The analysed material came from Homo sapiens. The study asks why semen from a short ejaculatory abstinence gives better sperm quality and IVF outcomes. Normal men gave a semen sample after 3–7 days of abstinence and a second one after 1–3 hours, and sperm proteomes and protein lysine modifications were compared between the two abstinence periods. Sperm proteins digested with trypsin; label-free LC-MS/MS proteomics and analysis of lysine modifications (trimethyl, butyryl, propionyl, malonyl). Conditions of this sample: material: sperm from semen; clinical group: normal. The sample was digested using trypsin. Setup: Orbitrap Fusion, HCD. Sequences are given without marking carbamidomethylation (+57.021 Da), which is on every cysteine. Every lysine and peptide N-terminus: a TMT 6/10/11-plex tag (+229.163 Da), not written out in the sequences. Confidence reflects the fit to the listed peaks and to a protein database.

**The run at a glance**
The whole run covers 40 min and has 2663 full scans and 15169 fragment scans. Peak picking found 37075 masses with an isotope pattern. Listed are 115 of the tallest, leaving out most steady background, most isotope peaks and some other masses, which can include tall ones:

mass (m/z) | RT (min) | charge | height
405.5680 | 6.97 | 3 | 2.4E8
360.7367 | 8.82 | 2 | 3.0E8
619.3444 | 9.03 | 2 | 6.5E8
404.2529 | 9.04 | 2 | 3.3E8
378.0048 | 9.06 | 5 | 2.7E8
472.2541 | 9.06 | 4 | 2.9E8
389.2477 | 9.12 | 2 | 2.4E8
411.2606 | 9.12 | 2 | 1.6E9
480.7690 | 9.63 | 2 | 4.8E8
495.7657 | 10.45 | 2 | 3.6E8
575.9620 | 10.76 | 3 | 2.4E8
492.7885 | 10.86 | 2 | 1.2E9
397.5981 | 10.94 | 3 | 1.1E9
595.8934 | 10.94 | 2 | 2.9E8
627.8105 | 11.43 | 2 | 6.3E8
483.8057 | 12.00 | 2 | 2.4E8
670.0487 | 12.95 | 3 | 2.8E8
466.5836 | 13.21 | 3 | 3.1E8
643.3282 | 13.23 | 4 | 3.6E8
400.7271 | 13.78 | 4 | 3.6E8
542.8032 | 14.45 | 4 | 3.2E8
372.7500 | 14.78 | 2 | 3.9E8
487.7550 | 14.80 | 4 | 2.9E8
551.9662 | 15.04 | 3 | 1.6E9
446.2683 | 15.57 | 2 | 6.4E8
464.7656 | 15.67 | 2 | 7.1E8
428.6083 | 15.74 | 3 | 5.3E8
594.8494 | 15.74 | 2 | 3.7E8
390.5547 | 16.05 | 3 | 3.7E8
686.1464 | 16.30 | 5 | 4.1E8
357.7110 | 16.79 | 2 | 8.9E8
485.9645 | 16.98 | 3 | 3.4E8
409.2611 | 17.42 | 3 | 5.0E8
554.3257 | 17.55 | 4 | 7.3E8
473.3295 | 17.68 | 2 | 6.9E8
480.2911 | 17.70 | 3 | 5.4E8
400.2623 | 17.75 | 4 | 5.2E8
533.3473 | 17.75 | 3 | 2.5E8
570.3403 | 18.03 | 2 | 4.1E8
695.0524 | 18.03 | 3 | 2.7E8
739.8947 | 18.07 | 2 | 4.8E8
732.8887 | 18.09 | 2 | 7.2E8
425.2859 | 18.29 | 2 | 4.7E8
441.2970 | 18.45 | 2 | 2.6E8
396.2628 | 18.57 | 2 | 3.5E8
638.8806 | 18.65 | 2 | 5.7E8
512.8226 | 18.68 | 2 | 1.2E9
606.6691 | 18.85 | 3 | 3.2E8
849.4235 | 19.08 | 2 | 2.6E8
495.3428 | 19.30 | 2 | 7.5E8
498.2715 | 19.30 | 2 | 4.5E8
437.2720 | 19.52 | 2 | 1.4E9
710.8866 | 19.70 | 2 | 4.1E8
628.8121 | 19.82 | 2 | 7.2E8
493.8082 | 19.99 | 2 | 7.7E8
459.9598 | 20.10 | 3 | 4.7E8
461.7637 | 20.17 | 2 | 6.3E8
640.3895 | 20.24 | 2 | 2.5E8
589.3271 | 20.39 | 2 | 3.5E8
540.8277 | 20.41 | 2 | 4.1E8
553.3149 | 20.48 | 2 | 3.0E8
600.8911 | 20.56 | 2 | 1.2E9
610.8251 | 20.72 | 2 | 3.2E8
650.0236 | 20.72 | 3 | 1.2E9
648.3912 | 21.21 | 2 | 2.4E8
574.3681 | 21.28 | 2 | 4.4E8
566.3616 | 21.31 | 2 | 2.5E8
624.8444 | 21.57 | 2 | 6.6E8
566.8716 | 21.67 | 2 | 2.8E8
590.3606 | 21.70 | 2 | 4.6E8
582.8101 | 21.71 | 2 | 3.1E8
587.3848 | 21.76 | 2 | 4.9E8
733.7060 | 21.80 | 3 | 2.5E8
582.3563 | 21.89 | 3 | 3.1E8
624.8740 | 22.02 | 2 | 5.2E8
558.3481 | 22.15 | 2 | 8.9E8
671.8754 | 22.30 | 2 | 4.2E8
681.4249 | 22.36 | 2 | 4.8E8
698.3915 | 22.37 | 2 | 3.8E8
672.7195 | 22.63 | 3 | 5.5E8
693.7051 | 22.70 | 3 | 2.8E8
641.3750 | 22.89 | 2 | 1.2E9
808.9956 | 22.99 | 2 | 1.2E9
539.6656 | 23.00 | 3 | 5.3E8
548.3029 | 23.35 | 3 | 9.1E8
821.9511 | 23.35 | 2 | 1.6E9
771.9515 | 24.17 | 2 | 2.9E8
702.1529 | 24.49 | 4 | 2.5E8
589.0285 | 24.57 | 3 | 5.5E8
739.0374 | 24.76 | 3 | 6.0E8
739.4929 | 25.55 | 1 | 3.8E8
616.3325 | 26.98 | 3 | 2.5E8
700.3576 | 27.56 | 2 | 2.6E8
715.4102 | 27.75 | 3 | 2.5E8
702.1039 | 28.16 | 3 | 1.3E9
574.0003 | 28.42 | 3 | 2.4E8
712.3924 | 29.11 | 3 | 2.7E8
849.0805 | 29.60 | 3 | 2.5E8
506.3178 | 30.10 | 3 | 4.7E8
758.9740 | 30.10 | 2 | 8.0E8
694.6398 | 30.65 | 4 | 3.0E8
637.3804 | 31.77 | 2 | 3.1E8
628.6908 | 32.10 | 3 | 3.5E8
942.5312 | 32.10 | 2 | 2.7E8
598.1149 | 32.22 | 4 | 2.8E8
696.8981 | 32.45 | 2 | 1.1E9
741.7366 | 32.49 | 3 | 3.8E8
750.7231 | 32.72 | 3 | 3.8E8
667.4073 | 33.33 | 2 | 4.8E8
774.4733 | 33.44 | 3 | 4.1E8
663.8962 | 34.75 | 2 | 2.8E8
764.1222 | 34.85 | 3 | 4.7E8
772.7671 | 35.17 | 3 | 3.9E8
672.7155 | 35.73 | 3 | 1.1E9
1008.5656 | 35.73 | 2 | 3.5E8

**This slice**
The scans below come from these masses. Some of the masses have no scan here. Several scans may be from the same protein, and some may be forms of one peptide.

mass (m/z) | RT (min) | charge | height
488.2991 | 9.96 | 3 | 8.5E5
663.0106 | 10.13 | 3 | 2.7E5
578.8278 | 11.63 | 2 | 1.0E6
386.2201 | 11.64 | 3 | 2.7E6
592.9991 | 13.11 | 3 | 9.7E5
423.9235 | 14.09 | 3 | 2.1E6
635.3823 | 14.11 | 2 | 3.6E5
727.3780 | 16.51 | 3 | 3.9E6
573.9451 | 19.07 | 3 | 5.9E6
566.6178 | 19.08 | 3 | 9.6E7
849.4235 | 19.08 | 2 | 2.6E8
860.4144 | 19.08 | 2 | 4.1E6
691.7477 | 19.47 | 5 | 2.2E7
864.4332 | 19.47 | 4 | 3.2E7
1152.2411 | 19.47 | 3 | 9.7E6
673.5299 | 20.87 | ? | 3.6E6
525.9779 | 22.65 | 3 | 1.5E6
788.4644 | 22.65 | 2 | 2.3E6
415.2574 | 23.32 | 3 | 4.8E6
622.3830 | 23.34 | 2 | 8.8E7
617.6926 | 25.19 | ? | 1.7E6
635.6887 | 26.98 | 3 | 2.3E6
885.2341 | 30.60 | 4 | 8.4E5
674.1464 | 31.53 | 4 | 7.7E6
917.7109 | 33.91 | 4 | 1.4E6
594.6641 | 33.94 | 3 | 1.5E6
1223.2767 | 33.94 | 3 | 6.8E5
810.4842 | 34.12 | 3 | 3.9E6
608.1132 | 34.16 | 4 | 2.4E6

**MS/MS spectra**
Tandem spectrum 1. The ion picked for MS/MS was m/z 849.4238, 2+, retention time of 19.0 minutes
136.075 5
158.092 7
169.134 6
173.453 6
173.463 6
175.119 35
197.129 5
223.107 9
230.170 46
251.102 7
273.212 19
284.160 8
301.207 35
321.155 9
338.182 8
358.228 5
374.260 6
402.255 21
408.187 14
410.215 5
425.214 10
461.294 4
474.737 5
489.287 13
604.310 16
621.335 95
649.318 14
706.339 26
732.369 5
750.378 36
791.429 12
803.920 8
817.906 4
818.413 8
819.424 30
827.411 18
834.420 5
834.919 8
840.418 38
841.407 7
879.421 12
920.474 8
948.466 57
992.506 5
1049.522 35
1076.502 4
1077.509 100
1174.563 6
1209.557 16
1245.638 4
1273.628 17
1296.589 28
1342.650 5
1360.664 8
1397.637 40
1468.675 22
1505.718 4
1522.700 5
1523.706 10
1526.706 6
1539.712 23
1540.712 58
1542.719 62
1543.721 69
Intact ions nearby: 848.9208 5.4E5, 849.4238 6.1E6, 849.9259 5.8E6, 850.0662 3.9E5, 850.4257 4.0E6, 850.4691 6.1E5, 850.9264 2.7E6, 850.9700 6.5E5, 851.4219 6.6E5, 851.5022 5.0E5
Annotation: 1077.509 (b8) | 621.335 (y5) | 948.466 (b7) | 230.170 (cleaved tag) | 1397.637 (y12) | 840.418 (precursor-H2O++) | 750.378 (y6) | 301.207 (b1) | 1049.522 (y9) | 175.119 (y1) | 819.424 (b6) | 1296.589 (y11) | 706.339 (b5) | 402.255 (b2) | 273.212 (a1) | 1273.628 (b10) | 604.310 (y5-NH3) | 1209.557 (y10) | 649.318 (b4) | 408.187 (y3-NH3) | 489.287 (b3) | 879.421 (y7) | 791.429 (a6) | 425.214 (y3) | 321.155 (y2-NH3) | 223.107 (int. SY-CO) | 284.160 (int. PVS) | 920.474 (a7) | 338.182 (y2) | 1360.664 (b11) | 251.102 (int. SY) | 158.092 (y1-NH3) | 1174.563 (b9) | 374.260 (a2) | 169.134 (int. PV-CO) | 136.075 (immonium Y) | 992.506 (y8) | 1342.650 (b11-H2O) | 197.129 (int. PV) | 732.369 (y6-H2O) | 1505.718 (b12-H2O) | 461.294 (a3) | 1245.638 (a10)
Sequence: ATSCGLEEPVSYR
Certainty: firm, 99%
From: Sperm acrosome membrane-associated protein 4 (SPACA4, Q8TDM5)

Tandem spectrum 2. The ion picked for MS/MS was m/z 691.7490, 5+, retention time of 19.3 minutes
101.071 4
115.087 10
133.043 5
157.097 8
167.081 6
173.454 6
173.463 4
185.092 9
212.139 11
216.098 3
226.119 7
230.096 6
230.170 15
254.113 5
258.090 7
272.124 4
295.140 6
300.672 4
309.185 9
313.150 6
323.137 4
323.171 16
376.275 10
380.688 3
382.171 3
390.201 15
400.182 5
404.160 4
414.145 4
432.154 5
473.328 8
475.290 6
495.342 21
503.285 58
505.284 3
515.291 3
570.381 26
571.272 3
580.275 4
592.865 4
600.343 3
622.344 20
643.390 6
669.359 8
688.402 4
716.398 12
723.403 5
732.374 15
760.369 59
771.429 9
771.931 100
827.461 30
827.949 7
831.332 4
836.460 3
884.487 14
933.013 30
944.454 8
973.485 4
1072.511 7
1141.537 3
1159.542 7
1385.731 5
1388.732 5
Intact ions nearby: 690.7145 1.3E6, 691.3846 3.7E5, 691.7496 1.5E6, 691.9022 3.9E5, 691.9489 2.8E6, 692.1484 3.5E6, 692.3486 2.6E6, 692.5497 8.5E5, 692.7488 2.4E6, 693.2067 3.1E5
Annotation: 771.931 (y9++) | 760.369 (b4) | 503.285 (b2) | 827.461 (y5) | 933.013 (y12++) | 570.381 (y3) | 622.344 (y12+++) | 323.171 (int. PPQ) | 390.201 (b1) | 732.374 (a4) | 230.170 (cleaved tag) | 884.487 (y11++) | 716.398 (int. PCTK) | 376.275 (y1) | 185.092 (int. PS) | 944.454 (b6) | 473.328 (y2) | 157.097 (int. PS-CO) | 1072.511 (b7) | 258.090 (int. PC) | 226.119 (int. PQ) | 1159.542 (b8) | 643.390 (y7++) | 295.140 (int. PSQ-H2O) | 313.150 (int. PSQ) | 230.096 (int. PC-CO) | 167.081 (int. PS-H2O) | 475.290 (a2) | 723.403 (y8++) | 432.154 (int. PSSC) | 400.182 (int. PSQS) | 254.113 (int. SPS-H2O) | 133.043 (immonium C(cam)) | 592.865 (y6++) | 101.071 (immonium Q) | 973.485 (int. PCTKPC) | 272.124 (int. SPS) | 1141.537 (b8-H2O) | 216.098 (int. SQ) | 600.343 (b3)
Sequence: CLPCPSQSPSSCPPQPCTKPCPPK
Certainty: firm, 99%
From: Late cornified envelope-like proline-rich protein 1 (LELP1, Q5T871)

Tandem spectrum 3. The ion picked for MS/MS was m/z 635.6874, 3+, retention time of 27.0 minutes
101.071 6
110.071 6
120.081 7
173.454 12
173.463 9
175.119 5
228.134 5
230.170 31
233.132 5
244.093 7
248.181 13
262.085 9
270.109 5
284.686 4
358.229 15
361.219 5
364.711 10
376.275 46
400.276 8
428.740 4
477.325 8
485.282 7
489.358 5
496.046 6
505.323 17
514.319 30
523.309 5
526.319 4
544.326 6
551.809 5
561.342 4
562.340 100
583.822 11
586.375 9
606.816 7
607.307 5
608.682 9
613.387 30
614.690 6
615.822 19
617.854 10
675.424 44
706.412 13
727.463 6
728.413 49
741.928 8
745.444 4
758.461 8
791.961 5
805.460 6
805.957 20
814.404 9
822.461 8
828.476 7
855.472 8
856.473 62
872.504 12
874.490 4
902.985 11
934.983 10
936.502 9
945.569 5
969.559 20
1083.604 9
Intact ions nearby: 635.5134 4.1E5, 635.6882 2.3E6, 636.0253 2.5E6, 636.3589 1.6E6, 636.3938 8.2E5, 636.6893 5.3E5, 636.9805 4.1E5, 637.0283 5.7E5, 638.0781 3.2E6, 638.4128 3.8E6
Annotation: 562.340 (y3) | 856.473 (b6) | 728.413 (b5) | 376.275 (y1) | 675.424 (y4) | 230.170 (cleaved tag) | 613.387 (b4) | 514.319 (b3) | 969.559 (b7) | 505.323 (y2) | 872.504 (y6-CH4SO) | 262.085 (int. NM(+15.99)) | 936.502 (y6) | 1083.604 (b8) | 758.461 (y5-CH4SO) | 400.276 (b2) | 822.461 (y5) | 828.476 (a6) | 244.093 (int. DQ) | 101.071 (immonium Q) | 544.326 (y3-H2O) | 228.134 (int. LN)
Sequence: GLNVDQLNM(+15.99)LGEK
Certainty: firm, 99%
From: Signal transducer and activator of transcription 1-alpha/beta (STAT1, P42224)

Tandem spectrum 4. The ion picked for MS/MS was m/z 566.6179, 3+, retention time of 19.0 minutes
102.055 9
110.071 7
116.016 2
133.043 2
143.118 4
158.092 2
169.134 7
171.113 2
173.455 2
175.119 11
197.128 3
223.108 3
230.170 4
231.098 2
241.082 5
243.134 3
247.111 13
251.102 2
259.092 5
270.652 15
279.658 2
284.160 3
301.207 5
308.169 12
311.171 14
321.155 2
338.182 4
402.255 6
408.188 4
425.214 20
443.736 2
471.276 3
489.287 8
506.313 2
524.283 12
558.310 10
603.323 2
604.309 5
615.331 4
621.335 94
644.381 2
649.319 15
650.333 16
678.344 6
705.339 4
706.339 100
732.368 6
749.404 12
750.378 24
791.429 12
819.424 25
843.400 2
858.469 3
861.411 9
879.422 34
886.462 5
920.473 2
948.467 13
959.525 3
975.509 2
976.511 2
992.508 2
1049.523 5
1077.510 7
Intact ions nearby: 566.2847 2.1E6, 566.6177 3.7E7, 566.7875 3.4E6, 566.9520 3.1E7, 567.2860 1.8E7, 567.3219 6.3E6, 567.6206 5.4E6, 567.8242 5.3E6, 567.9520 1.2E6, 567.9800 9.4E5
Same neutral mass as scan 1, at another charge and at about the same time. Shared peaks include scan 1's y1, y2, y3, y5, y6, y7, y8 and y9.
Annotation: 706.339 (b5) | 621.335 (y5) | 879.422 (y7) | 819.424 (b6) | 750.378 (y6) | 425.214 (y3) | 649.319 (b4) | 311.171 (y5++) | 948.467 (b7) | 524.283 (y4) | 791.429 (a6) | 175.119 (y1) | 861.411 (y7-H2O) | 102.055 (immonium E) | 489.287 (b3) | 169.134 (int. PV-CO) | 1077.510 (b8) | 732.368 (y6-H2O) | 678.344 (a5) | 402.255 (b2) | 604.309 (y5-NH3) | 259.092 (int. EE) | 241.082 (int. EE-H2O) | 1049.523 (y9) | 301.207 (b1) | 338.182 (y2) | 408.188 (y3-NH3) | 143.118 (int. GL-CO) | 230.170 (cleaved tag) | 471.276 (b3-H2O) | 197.128 (int. PV) | 243.134 (int. LE) | 223.108 (int. SY-CO) | 284.160 (int. PVS) | 231.098 (int. EE-CO) | 920.473 (a7) | 992.508 (y8) | 133.043 (immonium C(cam)) | 321.155 (y2-NH3) | 158.092 (y1-NH3) | 603.323 (y5-H2O) | 171.113 (int. GL) | 251.102 (int. SY)
Sequence: ATSCGLEEPVSYR
Certainty: firm, 99%
From: Sperm acrosome membrane-associated protein 4 (SPACA4, Q8TDM5)

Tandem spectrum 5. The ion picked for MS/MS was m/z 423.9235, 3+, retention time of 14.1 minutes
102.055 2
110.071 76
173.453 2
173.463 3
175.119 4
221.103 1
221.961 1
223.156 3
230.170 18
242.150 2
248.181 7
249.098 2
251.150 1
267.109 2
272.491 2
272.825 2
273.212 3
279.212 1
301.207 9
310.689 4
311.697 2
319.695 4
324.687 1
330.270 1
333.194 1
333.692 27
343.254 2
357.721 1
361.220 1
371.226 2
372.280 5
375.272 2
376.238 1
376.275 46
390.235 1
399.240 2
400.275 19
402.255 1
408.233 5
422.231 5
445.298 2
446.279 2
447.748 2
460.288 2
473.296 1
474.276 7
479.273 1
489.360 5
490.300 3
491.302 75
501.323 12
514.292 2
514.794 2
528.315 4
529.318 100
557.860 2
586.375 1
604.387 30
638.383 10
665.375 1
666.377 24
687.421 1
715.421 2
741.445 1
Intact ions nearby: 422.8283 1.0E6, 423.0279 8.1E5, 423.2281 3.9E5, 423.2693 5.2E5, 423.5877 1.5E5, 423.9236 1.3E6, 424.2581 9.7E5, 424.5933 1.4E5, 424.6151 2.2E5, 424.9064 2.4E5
Annotation: 491.302 (y2) | 376.275 (y1) | 604.387 (y3) | 666.377 (b4) | 230.170 (cleaved tag) | 638.383 (a4) | 474.276 (y2-NH3) | 473.296 (y2-H2O) | 586.375 (y3-H2O)
Sequence: FAAFIDK
Certainty: good, 90%
From: Keratin, type II cuticular Hb3 (KRT83, P78385) (or a close relative), a common contaminant

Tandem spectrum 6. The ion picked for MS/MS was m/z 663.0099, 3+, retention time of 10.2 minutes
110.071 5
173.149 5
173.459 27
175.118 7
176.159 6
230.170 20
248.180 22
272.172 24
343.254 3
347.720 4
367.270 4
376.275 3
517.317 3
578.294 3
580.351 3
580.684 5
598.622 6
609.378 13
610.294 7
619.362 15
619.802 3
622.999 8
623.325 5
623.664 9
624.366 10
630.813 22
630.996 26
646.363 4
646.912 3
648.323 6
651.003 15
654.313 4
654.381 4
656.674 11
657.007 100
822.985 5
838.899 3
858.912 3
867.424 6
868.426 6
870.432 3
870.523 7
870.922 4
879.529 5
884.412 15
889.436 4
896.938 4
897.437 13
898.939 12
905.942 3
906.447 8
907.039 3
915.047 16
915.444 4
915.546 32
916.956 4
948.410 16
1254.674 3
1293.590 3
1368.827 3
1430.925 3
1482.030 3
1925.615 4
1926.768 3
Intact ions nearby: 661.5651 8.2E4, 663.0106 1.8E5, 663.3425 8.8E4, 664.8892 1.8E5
Annotation: nothing assigned
Sequence: unknown

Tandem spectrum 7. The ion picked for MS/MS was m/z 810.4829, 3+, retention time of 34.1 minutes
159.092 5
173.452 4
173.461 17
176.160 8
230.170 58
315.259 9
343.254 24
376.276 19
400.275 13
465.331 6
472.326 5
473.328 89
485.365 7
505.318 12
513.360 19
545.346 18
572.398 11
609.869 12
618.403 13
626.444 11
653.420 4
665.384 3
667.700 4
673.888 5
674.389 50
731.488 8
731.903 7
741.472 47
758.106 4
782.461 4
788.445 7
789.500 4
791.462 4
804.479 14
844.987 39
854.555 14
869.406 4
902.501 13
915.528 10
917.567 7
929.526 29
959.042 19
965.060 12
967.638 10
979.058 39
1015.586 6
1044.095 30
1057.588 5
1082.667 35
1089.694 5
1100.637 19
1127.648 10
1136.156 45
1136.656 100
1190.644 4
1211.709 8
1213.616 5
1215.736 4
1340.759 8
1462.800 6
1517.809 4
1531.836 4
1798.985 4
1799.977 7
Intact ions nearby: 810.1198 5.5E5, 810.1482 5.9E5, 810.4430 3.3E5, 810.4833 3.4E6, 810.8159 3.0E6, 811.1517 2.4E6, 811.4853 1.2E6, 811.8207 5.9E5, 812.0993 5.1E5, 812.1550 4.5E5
Annotation: 473.328 (y2) | 230.170 (cleaved tag) | 674.389 (y7++) | 741.472 (b5) | 979.058 (b13++) | 844.987 (y10++) | 1082.667 (b8) | 1044.095 (y14++) | 929.526 (b12++) | 343.254 (b1) | 959.042 (y12++) | 376.276 (y1) | 513.360 (b3) | 545.346 (y5++) | 854.555 (b6) | 804.479 (precursor-H2O+++) | 400.275 (b2) | 902.501 (y11++) | 609.869 (y6++) | 626.444 (b4) | 572.398 (y3) | 967.638 (b7) | 315.259 (a1) | 1340.759 (b10) | 1211.709 (b9) | 788.445 (y9++) | 485.365 (a3) | 731.903 (y8++) | 1015.586 (y13++) | 465.331 (y4++) | 1462.800 (y8) | 1089.694 (y5) | 665.384 (y7-H2O++)
Sequence: LGILDLLDEECKVPK
Certainty: firm, 99%
From: Unconventional myosin-Vb (MYO5B, Q9ULV0)
Apparently also in the isolation window: LPNVEGASESPSIWLLEK (3+, m/z 809.79): 505.318 (y2) | 618.403 (y3) | 653.420 (b4) | 731.488 (y4) | 782.461 (b5) | 917.567 (y5)

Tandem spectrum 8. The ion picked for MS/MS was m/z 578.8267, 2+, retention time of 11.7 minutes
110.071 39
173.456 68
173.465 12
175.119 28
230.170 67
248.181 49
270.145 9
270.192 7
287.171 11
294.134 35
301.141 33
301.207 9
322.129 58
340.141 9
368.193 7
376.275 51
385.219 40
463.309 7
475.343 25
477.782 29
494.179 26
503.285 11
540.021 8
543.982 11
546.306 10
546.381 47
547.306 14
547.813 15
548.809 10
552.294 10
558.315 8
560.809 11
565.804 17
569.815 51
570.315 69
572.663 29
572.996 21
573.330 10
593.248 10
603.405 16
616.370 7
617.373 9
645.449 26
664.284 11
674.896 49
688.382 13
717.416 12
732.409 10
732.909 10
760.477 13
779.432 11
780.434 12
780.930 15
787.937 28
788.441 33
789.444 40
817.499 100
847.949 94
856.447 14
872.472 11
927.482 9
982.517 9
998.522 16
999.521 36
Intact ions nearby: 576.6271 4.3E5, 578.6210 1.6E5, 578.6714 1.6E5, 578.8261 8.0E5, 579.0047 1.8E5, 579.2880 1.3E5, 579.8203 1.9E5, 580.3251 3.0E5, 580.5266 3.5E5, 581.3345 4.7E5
Annotation: 570.315 (precursor-NH3++) | 230.170 (cleaved tag) | 569.815 (precursor-H2O++) | 110.071 (immonium H) | 175.119 (y1) | 856.447 (y7) | 717.416 (b5) | 503.285 (b3) | 301.207 (b1) | 616.370 (b4)
Sequence: AAMITHQR
Certainty: firm, 98%
From: Long-chain fatty acid transport protein 2 (SLC27A2, O14975)

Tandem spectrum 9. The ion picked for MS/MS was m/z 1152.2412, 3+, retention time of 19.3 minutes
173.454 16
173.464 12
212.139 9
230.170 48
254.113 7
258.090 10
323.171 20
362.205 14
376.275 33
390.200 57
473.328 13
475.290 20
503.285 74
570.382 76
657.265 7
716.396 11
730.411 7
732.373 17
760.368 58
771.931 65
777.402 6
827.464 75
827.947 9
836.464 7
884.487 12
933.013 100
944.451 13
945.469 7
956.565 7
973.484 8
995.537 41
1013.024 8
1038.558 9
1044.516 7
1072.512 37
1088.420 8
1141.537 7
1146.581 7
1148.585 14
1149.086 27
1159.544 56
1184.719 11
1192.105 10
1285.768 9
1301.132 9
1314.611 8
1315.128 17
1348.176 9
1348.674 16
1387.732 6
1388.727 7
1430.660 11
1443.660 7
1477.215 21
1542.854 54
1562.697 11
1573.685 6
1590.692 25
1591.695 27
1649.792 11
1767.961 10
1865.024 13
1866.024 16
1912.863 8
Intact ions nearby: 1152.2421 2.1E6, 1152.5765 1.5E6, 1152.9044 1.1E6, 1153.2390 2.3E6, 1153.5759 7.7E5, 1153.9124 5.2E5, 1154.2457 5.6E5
The same neutral mass as scan 2, at another charge and at about the same time. Recurring here: scan 2's b8, y1, y2, y3, y5, y9++, y11++ and y12++.
Annotation: 933.013 (y12++) | 570.382 (y3) | 827.464 (y5) | 503.285 (b2) | 771.931 (y9++) | 760.368 (b4) | 390.200 (b1) | 1159.544 (b8) | 1542.854 (y9) | 230.170 (cleaved tag) | 1072.512 (b7) | 376.275 (y1) | 1591.695 (b12 isotope) | 1149.086 (y16++ isotope) | 1590.692 (b12) | 323.171 (int. PPQ) | 475.290 (a2) | 732.373 (a4) | 1348.674 (y20++ isotope) | 1866.024 (y12 isotope) | 1148.585 (y16++) | 362.205 (a1) | 944.451 (b6) | 473.328 (y2) | 1865.024 (y12) | 884.487 (y11++) | 716.396 (int. PCTK) | 1184.719 (y6) | 1562.697 (a12) | 1430.660 (b11) | 1767.961 (y11) | 258.090 (int. PC) | 1192.105 (y17++) | 1285.768 (y7) | 1348.176 (y20++) | 1013.024 (y13++) | 973.484 (int. PCTKPC) | 1912.863 (b15) | 730.411 (y4) | 657.265 (int. PCPSQS) | 1044.516 (a7) | 1141.537 (b8-H2O)
Sequence: CLPCPSQSPSSCPPQPCTKPCPPK
Certainty: firm, 99%
From: Late cornified envelope-like proline-rich protein 1 (LELP1, Q5T871)

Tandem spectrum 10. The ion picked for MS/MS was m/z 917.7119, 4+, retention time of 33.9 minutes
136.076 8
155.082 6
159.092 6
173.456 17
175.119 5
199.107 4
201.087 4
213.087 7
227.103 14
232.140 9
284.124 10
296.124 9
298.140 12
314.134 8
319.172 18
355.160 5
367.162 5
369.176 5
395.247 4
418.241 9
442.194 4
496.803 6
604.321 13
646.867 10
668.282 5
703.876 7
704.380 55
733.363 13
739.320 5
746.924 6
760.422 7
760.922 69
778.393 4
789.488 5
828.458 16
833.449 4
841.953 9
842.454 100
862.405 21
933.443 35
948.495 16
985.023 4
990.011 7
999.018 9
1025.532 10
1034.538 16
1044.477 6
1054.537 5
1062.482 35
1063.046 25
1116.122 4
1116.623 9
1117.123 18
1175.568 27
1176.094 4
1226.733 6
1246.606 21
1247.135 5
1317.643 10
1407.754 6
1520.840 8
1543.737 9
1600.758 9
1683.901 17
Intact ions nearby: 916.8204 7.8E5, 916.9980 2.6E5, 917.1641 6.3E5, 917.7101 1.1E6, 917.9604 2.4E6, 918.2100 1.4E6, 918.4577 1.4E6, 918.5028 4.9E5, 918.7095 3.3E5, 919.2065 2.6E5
Annotation: 842.454 (b10++) | 760.922 (b9++) | 704.380 (b8++) | 1062.482 (y9) | 933.443 (y8) | 1175.568 (y10) | 1063.046 (b15++) | 1246.606 (y11) | 862.405 (y7) | 319.172 (y3) | 1683.901 (b10) | 948.495 (b12++) | 1034.538 (b14++) | 227.103 (int. PE) | 604.321 (y5) | 733.363 (y6) | 298.140 (int. PEA) | 284.124 (int. GPE) | 646.867 (b7++) | 1025.532 (b14-H2O++) | 1317.643 (y12) | 296.124 (int. PDT-H2O) | 999.018 (b13++) | 418.241 (y4) | 232.140 (y2) | 1600.758 (y15) | 1543.737 (y14) | 1520.840 (b9) | 314.134 (int. PDT) | 136.076 (immonium Y) | 990.011 (b13-H2O++) | 213.087 (int. PD) | 155.082 (int. GP) | 1407.754 (b8) | 1044.477 (y9-H2O) | 159.092 (immonium W) | 789.488 (b3) | 175.119 (y1) | 355.160 (int. AGPE) | 1054.537 (b15-NH3++) | 1247.135 (b19++) | 369.176 (int. PEAA) | 199.107 (int. PE-CO) | 395.247 (b3++) | 442.194 (int. PDTAG) | 201.087 (int. EA) | 833.449 (b10-H2O++) | 1176.094 (b17++)
Sequence: KSDLFQDDLYPDTAGPEAALEAEEWVSGR
Certainty: firm, 99%
From: Coronin-1B (CORO1B, Q9BR76)

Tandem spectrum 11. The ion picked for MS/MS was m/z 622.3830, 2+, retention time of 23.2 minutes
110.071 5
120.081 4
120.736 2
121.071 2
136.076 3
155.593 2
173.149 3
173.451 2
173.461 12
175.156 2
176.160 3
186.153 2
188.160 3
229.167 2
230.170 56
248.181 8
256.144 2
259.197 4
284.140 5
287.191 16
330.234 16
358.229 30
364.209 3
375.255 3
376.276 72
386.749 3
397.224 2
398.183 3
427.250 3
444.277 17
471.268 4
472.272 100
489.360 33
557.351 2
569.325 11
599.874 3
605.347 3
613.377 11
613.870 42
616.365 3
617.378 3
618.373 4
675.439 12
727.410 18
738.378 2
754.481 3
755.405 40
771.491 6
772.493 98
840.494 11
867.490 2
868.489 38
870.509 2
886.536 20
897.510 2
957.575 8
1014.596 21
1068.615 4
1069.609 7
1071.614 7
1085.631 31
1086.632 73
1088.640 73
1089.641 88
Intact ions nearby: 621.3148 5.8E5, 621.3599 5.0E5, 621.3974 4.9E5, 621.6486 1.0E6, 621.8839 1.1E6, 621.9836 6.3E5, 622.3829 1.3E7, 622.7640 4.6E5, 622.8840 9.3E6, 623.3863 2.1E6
Annotation: 472.272 (b3) | 772.493 (y4) | 376.276 (y1) | 230.170 (cleaved tag) | 613.870 (precursor-NH3++) | 755.405 (b5) | 868.489 (b6) | 489.360 (y2) | 358.229 (b2) | 886.536 (y5) | 727.410 (a5) | 444.277 (a3) | 287.191 (b1) | 330.234 (a2) | 675.439 (y3) | 569.325 (b4) | 613.377 (precursor-H2O++) | 840.494 (a6) | 957.575 (y6) | 284.140 (int. PW) | 259.197 (a1) | 386.749 (y4++) | 754.481 (y4-H2O) | 398.183 (int. NPW) | 256.144 (int. PW-CO) | 738.378 (b5-NH3) | 397.224 (int. PWI)
Sequence: GANPWIK
Certainty: firm, 99%
From: Pyruvate dehydrogenase E1 component subunit alpha, testis-specific form, mitochondrial (PDHA2, P29803)

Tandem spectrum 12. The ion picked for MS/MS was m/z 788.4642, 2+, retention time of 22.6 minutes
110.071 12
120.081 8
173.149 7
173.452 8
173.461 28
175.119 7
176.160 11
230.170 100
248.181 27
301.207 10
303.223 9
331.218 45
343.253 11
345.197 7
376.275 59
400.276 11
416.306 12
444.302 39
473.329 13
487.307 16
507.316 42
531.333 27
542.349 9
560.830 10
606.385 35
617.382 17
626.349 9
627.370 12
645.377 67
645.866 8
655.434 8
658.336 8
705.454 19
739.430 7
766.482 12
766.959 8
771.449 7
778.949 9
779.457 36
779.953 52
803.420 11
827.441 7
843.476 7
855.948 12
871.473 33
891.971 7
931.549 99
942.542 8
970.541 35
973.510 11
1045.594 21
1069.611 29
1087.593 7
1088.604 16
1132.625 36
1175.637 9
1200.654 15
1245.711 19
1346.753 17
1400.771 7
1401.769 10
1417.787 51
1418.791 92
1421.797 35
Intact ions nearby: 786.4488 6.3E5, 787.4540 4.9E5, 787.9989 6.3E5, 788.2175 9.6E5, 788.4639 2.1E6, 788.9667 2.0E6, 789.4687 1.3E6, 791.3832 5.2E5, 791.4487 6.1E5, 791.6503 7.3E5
Annotation: 230.170 (cleaved tag) | 931.549 (y6) | 645.377 (b4) | 376.275 (y1) | 779.953 (precursor-NH3++) | 331.218 (b1) | 507.316 (y2) | 444.302 (b2) | 1132.625 (y8) | 779.457 (precursor-H2O++) | 970.541 (b7) | 606.385 (y3) | 871.473 (b6) | 1069.611 (b8) | 531.333 (b3) | 1045.594 (y7) | 1245.711 (y9) | 705.454 (y4) | 617.382 (a4) | 1200.654 (b9) | 627.370 (b4-H2O) | 416.306 (a2) | 303.223 (a1) | 942.542 (a7) | 843.476 (a6)
Sequence: TISNPEVVMK
Certainty: firm, 99%
From: Afadin (AFDN, P55196)

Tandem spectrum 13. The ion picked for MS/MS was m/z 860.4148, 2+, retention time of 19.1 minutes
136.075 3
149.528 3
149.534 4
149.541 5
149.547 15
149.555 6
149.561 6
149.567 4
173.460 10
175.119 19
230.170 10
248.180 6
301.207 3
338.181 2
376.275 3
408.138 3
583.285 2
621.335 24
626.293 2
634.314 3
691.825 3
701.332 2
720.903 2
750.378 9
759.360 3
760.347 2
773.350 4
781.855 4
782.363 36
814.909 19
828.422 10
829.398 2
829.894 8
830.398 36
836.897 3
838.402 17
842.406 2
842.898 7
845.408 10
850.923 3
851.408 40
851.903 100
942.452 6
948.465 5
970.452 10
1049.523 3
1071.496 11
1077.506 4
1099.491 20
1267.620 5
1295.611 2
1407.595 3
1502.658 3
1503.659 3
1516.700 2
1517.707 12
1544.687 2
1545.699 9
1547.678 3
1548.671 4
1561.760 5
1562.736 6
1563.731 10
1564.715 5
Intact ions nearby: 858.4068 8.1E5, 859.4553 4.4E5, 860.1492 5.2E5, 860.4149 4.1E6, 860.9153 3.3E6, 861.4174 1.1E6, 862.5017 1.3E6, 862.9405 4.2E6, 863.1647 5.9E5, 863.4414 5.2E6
Compared with scan 1, this peptide measures about 21.98 Da heavier. The peaks in common include scan 1's b1, y1, y2, y5 and y6. Shifted by that mass: scan 1's b7 to 970.452, b8 to 1099.491, b10 to 1295.611.
Annotation: 851.903 (precursor-NH3++) | 851.408 (precursor-H2O++) | 621.335 (y5) | 1099.491 (b8) | 175.119 (y1) | 1517.707 (a12) | 1071.496 (a8) | 970.452 (b7) | 230.170 (cleaved tag) | 750.378 (y6) | 1545.699 (b12) | 942.452 (a7) | 1267.620 (a10) | 136.075 (immonium Y) | 301.207 (b1) | 338.181 (y2) | 1295.611 (b10)
Sequence: ATSCGLEEPVSYR + a sodium ion in place of a proton (+21.982 Da) (site open)
Certainty: good, 90%
From: Sperm acrosome membrane-associated protein 4 (SPACA4, Q8TDM5)

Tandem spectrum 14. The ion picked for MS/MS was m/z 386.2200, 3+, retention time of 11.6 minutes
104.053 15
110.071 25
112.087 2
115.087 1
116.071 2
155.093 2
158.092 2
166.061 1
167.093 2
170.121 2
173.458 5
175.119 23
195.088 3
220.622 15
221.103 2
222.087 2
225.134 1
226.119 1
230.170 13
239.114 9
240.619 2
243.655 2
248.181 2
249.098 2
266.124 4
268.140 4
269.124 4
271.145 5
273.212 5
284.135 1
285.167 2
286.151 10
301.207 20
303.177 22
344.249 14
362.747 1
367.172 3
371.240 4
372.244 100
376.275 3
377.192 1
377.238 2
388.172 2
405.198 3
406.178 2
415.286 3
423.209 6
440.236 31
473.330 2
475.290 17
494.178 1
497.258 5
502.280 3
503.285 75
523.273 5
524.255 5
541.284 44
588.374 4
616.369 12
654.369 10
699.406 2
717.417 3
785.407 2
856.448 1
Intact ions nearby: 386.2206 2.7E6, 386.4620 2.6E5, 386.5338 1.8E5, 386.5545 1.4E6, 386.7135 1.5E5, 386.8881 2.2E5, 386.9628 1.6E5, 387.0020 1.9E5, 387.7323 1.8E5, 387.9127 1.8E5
The same neutral mass as scan 8, in a different charge state and at about the same time. Shared peaks include that scan's b1, b3, b4, b5, y1 and y7.
Annotation: 372.244 (b2) | 503.285 (b3) | 541.284 (y4) | 440.236 (y3) | 110.071 (immonium H) | 175.119 (y1) | 303.177 (y2) | 301.207 (b1) | 475.290 (a3) | 104.053 (immonium M) | 220.622 (y3++) | 344.249 (a2) | 230.170 (cleaved tag) | 616.369 (b4) | 286.151 (y2-NH3) | 654.369 (y5) | 239.114 (int. TH) | 423.209 (y3-NH3) | 523.273 (y4-H2O) | 273.212 (a1) | 524.255 (y4-NH3) | 271.145 (y4++) | 266.124 (int. HQ) | 588.374 (a4) | 367.172 (int. THQ) | 717.417 (b5) | 158.092 (y1-NH3) | 699.406 (b5-H2O) | 785.407 (y6) | 112.087 (immonium R-NH3) | 221.103 (int. TH-H2O) | 285.167 (y2-H2O) | 856.448 (y7)
Sequence: AAMITHQR
Certainty: firm, 99%
From: Long-chain fatty acid transport protein 2 (SLC27A2, O14975)

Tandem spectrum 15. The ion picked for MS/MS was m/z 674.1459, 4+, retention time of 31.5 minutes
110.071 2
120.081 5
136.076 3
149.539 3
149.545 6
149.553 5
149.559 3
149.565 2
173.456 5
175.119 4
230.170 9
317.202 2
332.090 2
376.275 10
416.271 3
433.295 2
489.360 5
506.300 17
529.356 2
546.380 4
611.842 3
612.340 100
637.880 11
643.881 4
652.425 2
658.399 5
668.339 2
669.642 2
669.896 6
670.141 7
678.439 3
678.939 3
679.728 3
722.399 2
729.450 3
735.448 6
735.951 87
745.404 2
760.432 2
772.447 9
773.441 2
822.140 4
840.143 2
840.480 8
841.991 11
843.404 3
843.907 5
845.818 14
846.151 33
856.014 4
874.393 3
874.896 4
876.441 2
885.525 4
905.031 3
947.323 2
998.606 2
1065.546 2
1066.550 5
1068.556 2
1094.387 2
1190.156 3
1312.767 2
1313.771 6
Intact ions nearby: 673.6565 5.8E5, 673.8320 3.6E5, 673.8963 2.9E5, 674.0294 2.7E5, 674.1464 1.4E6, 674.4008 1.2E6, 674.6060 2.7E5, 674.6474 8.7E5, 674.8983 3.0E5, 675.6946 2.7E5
Annotation: 612.340 (y8++) | 735.951 (b9++) | 506.300 (y6++) | 841.991 (b11++) | 230.170 (cleaved tag) | 772.447 (b5) | 840.480 (b16+++) | 670.141 (precursor-NH3++++ isotope) | 669.896 (precursor-NH3++++) | 120.081 (immonium F) | 658.399 (b4) | 885.525 (b6) | 175.119 (y1) | 416.271 (b2) | 905.031 (y11++) | 678.939 (b8++ isotope) | 678.439 (b8++) | 669.642 (precursor-H2O++++) | 998.606 (b7) | 529.356 (b3) | 317.202 (b1)
Sequence: SVLENLIKDPDKFQFGR
Certainty: firm, 99%
From: Unconventional myosin-Vb (MYO5B, Q9ULV0)

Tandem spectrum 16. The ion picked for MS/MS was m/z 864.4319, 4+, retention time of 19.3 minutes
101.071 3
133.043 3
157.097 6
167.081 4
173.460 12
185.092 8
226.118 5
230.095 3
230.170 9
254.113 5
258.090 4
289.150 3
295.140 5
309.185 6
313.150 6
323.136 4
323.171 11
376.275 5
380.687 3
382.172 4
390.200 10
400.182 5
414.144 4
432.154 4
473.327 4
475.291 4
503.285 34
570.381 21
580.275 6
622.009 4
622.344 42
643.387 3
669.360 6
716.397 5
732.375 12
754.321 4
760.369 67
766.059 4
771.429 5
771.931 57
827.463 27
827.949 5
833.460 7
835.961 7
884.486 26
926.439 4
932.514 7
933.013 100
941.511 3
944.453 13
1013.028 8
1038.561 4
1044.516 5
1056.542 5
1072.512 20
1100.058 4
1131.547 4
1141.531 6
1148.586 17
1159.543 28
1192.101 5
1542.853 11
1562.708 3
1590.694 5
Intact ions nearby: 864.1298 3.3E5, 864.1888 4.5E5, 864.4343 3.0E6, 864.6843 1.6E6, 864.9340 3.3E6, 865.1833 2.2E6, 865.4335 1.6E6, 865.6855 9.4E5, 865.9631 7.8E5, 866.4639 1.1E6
Same neutral mass as scan 9, in a different charge state and at about the same time. The peaks in common include scan 9's y5, y9, y9++, y11++, y12++, y13++, y16++ and y17++.
Annotation: 933.013 (y12++) | 760.369 (b4) | 771.931 (y9++) | 622.344 (y12+++) | 503.285 (b2) | 1159.543 (b8) | 827.463 (y5) | 884.486 (y11++) | 570.381 (y3) | 1072.512 (b7) | 1148.586 (y16++) | 944.453 (b6) | 732.375 (a4) | 1542.853 (y9) | 323.171 (int. PPQ) | 390.200 (b1) | 230.170 (cleaved tag) | 185.092 (int. PS) | 1013.028 (y13++) | 835.961 (y10++) | 313.150 (int. PSQ) | 157.097 (int. PS-CO) | 1141.531 (b8-H2O) | 1590.694 (b12) | 400.182 (int. PSQS) | 716.397 (int. PCTK) | 1192.101 (y17++) | 376.275 (y1) | 295.140 (int. PSQ-H2O) | 1044.516 (a7) | 1056.542 (y14++) | 226.118 (int. PQ) | 258.090 (int. PC) | 432.154 (int. PSSC) | 475.291 (a2) | 473.327 (y2) | 167.081 (int. PS-H2O) | 1100.058 (y15++) | 1131.547 (a8) | 766.059 (y16+++) | 926.439 (b6-H2O) | 101.071 (immonium Q) | 643.387 (y7++) | 941.511 (int. PQPCTK) | 230.095 (int. PC-CO) | 133.043 (immonium C(cam))
Sequence: CLPCPSQSPSSCPPQPCTKPCPPK
Certainty: firm, 99%
From: Late cornified envelope-like proline-rich protein 1 (LELP1, Q5T871)

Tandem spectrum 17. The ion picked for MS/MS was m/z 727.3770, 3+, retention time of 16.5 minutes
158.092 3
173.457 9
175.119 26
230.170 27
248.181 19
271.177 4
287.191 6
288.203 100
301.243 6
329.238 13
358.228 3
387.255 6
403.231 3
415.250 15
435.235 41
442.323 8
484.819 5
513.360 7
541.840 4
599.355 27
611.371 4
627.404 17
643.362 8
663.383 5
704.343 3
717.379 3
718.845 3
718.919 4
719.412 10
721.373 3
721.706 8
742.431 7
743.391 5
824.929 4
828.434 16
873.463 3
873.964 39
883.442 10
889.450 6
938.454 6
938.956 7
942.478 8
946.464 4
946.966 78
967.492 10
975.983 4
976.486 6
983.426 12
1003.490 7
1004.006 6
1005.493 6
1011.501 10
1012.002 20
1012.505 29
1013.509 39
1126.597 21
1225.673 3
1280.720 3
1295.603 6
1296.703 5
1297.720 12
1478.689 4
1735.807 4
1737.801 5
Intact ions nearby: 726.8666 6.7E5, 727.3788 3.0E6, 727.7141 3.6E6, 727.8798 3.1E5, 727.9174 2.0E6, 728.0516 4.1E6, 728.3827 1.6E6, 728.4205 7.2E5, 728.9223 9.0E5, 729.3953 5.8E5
Annotation: 288.203 (y2) | 946.966 (b12++) | 599.355 (b7++) | 230.170 (cleaved tag) | 175.119 (y1) | 415.250 (b2) | 983.426 (y7) | 883.442 (y12++) | 721.706 (precursor-NH3+++) | 938.956 (y13-NH3++) | 287.191 (b1) | 387.255 (a2) | 889.450 (b11++) | 938.454 (b12-NH3++) | 663.383 (b8++) | 743.391 (b9++) | 484.819 (b5++) | 611.371 (b4) | 541.840 (b6++) | 824.929 (b10++) | 271.177 (y2-NH3) | 721.373 (precursor-H2O+++) | 158.092 (y1-NH3) | 403.231 (y3)
Sequence: GQPVKNDQCYEDIR
Certainty: firm, 99%
From: Coronin-1B (CORO1B, Q9BR76)

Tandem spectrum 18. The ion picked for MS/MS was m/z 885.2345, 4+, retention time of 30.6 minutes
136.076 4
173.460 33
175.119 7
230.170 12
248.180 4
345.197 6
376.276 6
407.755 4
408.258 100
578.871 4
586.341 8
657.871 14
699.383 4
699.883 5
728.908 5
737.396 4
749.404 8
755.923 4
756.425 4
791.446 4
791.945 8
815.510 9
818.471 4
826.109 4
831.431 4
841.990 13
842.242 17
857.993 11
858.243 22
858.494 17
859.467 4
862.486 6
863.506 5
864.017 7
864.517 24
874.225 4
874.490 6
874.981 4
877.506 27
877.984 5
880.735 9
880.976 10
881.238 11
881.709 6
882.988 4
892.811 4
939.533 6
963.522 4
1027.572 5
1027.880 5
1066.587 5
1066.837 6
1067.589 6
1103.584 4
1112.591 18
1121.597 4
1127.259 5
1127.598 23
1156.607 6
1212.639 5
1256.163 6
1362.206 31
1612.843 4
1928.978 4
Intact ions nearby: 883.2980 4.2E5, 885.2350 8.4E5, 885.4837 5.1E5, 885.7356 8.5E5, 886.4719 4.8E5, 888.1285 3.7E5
Annotation: 408.258 (y4++) | 1362.206 (b21++) | 1112.591 (b16++) | 657.871 (y9++) | 230.170 (cleaved tag) | 880.976 (precursor-NH3++++) | 880.735 (precursor-H2O++++) | 815.510 (y4) | 749.404 (b4) | 586.341 (b3) | 175.119 (y1) | 874.490 (b11-NH3++) | 939.533 (b12++) | 345.197 (b1) | 862.486 (b5) | 1256.163 (b19++) | 1212.639 (b18++) | 756.425 (int. DPWK) | 826.109 (y18+++) | 1103.584 (b16-H2O++) | 892.811 (y20+++) | 818.471 (b10++) | 882.988 (b11++) | 963.522 (b6) | 136.076 (immonium Y)
Sequence: DLQYITVSKEELSSGDSLSPDPWKR
Certainty: firm, 99%
From: Afadin (AFDN, P55196)

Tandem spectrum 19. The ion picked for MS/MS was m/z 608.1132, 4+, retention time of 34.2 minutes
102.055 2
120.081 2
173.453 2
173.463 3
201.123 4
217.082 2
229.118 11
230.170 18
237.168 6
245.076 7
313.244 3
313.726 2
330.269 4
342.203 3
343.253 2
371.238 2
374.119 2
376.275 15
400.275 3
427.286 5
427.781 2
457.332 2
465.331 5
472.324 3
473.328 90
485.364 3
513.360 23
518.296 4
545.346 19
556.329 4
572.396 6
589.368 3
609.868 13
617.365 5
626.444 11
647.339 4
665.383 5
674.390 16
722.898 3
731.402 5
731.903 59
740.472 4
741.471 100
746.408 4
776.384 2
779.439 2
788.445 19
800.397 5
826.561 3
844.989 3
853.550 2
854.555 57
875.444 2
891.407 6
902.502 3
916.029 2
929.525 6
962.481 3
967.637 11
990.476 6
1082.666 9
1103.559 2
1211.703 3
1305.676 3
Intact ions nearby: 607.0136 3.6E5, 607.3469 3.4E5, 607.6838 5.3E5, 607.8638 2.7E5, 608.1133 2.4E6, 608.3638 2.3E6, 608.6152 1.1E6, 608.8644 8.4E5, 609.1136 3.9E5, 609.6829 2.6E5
The same neutral mass as scan 7, at another charge and at about the same time. Shared peaks include scan 7's y4++, y5++, y6++, y7++, y8++, y9++, y10++ and y11++.
Annotation: 741.471 (b5) | 473.328 (y2) | 731.903 (y8++) | 854.555 (b6) | 513.360 (b3) | 788.445 (y9++) | 545.346 (y5++) | 230.170 (cleaved tag) | 674.390 (y7++) | 376.275 (y1) | 609.868 (y6++) | 967.637 (b7) | 626.444 (b4) | 229.118 (int. LD) | 1082.666 (b8) | 245.076 (int. DE) | 237.168 (y2++) | 929.525 (b12++) | 572.396 (y3) | 665.383 (y7-H2O++) | 617.365 (int. CKV) | 465.331 (y4++) | 518.296 (int. CK) | 647.339 (int. ECK) | 201.123 (int. LD-CO) | 746.408 (int. ECKV) | 400.275 (b2) | 844.989 (y10++) | 722.898 (y8-H2O++) | 826.561 (a6) | 902.502 (y11++) | 485.364 (a3) | 342.203 (int. ILD) | 1211.703 (b9) | 343.253 (b1) | 102.055 (immonium E) | 217.082 (int. DE-CO) | 457.332 (int. KV) | 776.384 (int. EECK) | 374.119 (int. DEE) | 779.439 (y9-H2O++)
Sequence: LGILDLLDEECKVPK
Certainty: firm, 99%
From: Unconventional myosin-Vb (MYO5B, Q9ULV0)

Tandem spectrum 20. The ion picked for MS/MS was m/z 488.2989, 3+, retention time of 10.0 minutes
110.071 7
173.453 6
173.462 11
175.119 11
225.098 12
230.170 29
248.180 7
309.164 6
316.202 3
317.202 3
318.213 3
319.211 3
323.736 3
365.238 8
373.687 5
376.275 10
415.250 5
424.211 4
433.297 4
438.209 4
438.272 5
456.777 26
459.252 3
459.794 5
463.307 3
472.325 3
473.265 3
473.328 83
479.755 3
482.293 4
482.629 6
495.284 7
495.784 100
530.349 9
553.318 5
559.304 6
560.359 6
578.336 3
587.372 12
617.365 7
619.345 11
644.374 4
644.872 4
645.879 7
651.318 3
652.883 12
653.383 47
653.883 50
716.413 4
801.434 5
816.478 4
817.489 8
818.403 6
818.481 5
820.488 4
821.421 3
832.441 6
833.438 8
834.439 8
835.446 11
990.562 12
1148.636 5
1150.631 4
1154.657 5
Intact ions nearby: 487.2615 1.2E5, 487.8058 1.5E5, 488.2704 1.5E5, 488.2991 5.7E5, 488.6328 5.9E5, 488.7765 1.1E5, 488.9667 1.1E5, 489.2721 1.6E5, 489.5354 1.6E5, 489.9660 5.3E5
Annotation: 495.784 (b5++) | 473.328 (y2) | 230.170 (cleaved tag) | 990.562 (b5) | 376.275 (y1) | 482.629 (precursor-NH3+++) | 438.272 (b4++) | 482.293 (precursor-H2O+++) | 317.202 (b1)
Sequence: SKSNDPK
Certainty: good, 90%
From: Late cornified envelope-like proline-rich protein 1 (LELP1, Q5T871)

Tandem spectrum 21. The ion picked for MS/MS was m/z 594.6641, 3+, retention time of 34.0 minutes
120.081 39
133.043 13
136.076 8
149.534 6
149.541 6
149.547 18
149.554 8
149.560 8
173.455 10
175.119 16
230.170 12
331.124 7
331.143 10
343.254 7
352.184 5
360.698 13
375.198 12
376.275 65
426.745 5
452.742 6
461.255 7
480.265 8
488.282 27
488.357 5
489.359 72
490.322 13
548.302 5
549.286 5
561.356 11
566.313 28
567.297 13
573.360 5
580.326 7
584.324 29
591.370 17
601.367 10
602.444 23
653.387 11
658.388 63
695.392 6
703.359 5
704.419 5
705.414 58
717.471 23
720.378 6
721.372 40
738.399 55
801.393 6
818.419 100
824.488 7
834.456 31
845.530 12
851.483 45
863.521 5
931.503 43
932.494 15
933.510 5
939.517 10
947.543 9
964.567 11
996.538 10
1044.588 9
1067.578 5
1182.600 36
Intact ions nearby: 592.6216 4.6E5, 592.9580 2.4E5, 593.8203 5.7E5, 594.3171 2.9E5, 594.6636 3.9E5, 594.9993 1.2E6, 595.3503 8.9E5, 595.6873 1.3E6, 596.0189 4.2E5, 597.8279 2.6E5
Annotation: nothing assigned
Sequence: unassigned

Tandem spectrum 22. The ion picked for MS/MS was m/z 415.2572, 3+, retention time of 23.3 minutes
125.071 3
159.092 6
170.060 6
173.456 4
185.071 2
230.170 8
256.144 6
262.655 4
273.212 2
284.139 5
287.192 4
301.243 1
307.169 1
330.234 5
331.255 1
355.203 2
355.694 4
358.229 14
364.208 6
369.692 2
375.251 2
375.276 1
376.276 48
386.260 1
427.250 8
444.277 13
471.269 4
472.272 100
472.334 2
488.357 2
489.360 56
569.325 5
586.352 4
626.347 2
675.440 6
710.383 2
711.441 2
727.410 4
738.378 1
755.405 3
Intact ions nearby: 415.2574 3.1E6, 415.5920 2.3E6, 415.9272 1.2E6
Same neutral mass as scan 11, at another charge and at about the same time. The peaks in common include that scan's b1, b2, b3, b4, b5, y1, y2 and y3.
Annotation: 472.272 (b3) | 489.360 (y2) | 376.276 (y1) | 358.229 (b2) | 444.277 (a3) | 230.170 (cleaved tag) | 256.144 (int. PW-CO) | 675.440 (y3) | 159.092 (immonium W) | 569.325 (b4) | 330.234 (a2) | 284.139 (int. PW) | 727.410 (a5) | 287.192 (b1) | 755.405 (b5) | 472.334 (y2-NH3) | 738.378 (b5-NH3)
Sequence: GANPWIK
Certainty: firm, 99%
From: Pyruvate dehydrogenase E1 component subunit alpha, testis-specific form, mitochondrial (PDHA2, P29803)

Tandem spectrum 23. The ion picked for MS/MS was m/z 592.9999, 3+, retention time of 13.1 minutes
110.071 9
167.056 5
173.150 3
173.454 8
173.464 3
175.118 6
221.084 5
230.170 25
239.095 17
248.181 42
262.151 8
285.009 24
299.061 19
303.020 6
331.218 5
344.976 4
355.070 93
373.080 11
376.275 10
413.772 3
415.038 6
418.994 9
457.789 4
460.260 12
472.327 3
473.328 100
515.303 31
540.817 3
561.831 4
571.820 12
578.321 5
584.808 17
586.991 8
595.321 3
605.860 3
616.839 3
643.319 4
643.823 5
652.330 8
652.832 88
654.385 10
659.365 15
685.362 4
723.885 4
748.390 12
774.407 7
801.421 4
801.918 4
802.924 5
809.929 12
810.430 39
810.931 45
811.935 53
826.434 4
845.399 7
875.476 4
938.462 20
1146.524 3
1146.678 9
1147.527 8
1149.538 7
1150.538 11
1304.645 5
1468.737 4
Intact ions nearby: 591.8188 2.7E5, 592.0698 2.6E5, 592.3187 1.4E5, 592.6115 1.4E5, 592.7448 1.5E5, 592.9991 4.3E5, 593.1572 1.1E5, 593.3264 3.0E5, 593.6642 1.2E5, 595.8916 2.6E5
Annotation: 473.328 (y2) | 652.832 (b7++) | 515.303 (b5++) | 230.170 (cleaved tag) | 659.365 (y7++) | 748.390 (y4) | 460.260 (b2) | 376.275 (y1) | 586.991 (precursor-H2O+++) | 845.399 (y5-H2O) | 331.218 (b1) | 643.823 (b7-H2O++) | 1304.645 (b7) | 457.789 (b4++) | 723.885 (y8++) | 595.321 (b6++)
Sequence: TEPKN(+0.98)CDPK
Certainty: firm, 99%
From: Late cornified envelope-like proline-rich protein 1 (LELP1, Q5T871)

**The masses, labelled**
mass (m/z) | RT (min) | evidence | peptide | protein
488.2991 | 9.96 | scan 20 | SKSNDPK | LELP1
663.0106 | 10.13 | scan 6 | unknown | -
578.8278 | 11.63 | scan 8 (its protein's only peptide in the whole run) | AAMITHQR | SLC27A2 (rests on one peptide)
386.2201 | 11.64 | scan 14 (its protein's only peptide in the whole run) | AAMITHQR | SLC27A2 (rests on one peptide)
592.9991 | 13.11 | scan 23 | TEPKN(+0.98)CDPK | LELP1
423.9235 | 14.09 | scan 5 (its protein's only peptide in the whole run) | FAAFIDK | KRT83 (or a close relative), a contaminant (rests on one peptide)
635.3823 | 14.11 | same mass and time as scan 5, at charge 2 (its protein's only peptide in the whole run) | FAAFIDK | KRT83 (or a close relative), a contaminant (rests on one peptide)
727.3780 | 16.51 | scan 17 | GQPVKNDQCYEDIR | CORO1B
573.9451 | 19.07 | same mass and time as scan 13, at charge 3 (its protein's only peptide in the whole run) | ATSCGLEEPVSYR, carrying a sodium ion in place of a proton (+21.982 Da) at an undetermined site | SPACA4 (rests on one peptide)
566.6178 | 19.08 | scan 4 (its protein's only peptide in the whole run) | ATSCGLEEPVSYR | SPACA4 (rests on one peptide)
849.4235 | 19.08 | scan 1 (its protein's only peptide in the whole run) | ATSCGLEEPVSYR | SPACA4 (rests on one peptide)
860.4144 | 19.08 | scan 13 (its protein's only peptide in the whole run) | ATSCGLEEPVSYR and a sodium ion in place of a proton (+21.982 Da), position not fixed by the fragments | SPACA4 (rests on one peptide)
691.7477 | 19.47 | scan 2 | CLPCPSQSPSSCPPQPCTKPCPPK | LELP1
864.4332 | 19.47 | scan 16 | CLPCPSQSPSSCPPQPCTKPCPPK | LELP1
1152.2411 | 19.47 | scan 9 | CLPCPSQSPSSCPPQPCTKPCPPK | LELP1
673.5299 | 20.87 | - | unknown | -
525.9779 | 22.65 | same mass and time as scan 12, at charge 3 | TISNPEVVMK | AFDN
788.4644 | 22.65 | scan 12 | TISNPEVVMK | AFDN
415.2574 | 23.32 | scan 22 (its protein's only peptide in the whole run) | GANPWIK | PDHA2 (rests on one peptide)
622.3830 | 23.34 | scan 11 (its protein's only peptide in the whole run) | GANPWIK | PDHA2 (rests on one peptide)
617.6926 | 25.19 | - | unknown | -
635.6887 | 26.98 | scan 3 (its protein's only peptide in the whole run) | GLNVDQLNM(+15.99)LGEK | STAT1 (rests on one peptide)
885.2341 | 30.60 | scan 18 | DLQYITVSKEELSSGDSLSPDPWKR | AFDN
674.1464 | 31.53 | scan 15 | SVLENLIKDPDKFQFGR | MYO5B
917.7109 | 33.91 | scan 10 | KSDLFQDDLYPDTAGPEAALEAEEWVSGR | CORO1B
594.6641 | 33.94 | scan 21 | unknown | -
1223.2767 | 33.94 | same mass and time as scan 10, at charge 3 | KSDLFQDDLYPDTAGPEAALEAEEWVSGR | CORO1B
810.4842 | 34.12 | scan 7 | LGILDLLDEECKVPK | MYO5B
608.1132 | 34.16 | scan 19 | LGILDLLDEECKVPK | MYO5B

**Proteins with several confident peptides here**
- Scans 2, 9, 16, 20 and 23: 3 peptides of Late cornified envelope-like proline-rich protein 1 (LELP1, Q5T871). These scans cover residues 7-22 and 58-81 of its 98 residues.
- Scans 7, 15 and 19: 2 peptides of Unconventional myosin-Vb (MYO5B, Q9ULV0). These scans cover residues 504-518 and 727-743 of its 1848 residues.
- Scans 10 and 17: 2 peptides of Coronin-1B (CORO1B, Q9BR76). These scans cover residues 17-30 and 355-383 of its 489 residues.
- Scans 12 and 18: 2 peptides of Afadin (AFDN, P55196). These scans cover residues 214-223 and 1494-1518 of its 1824 residues.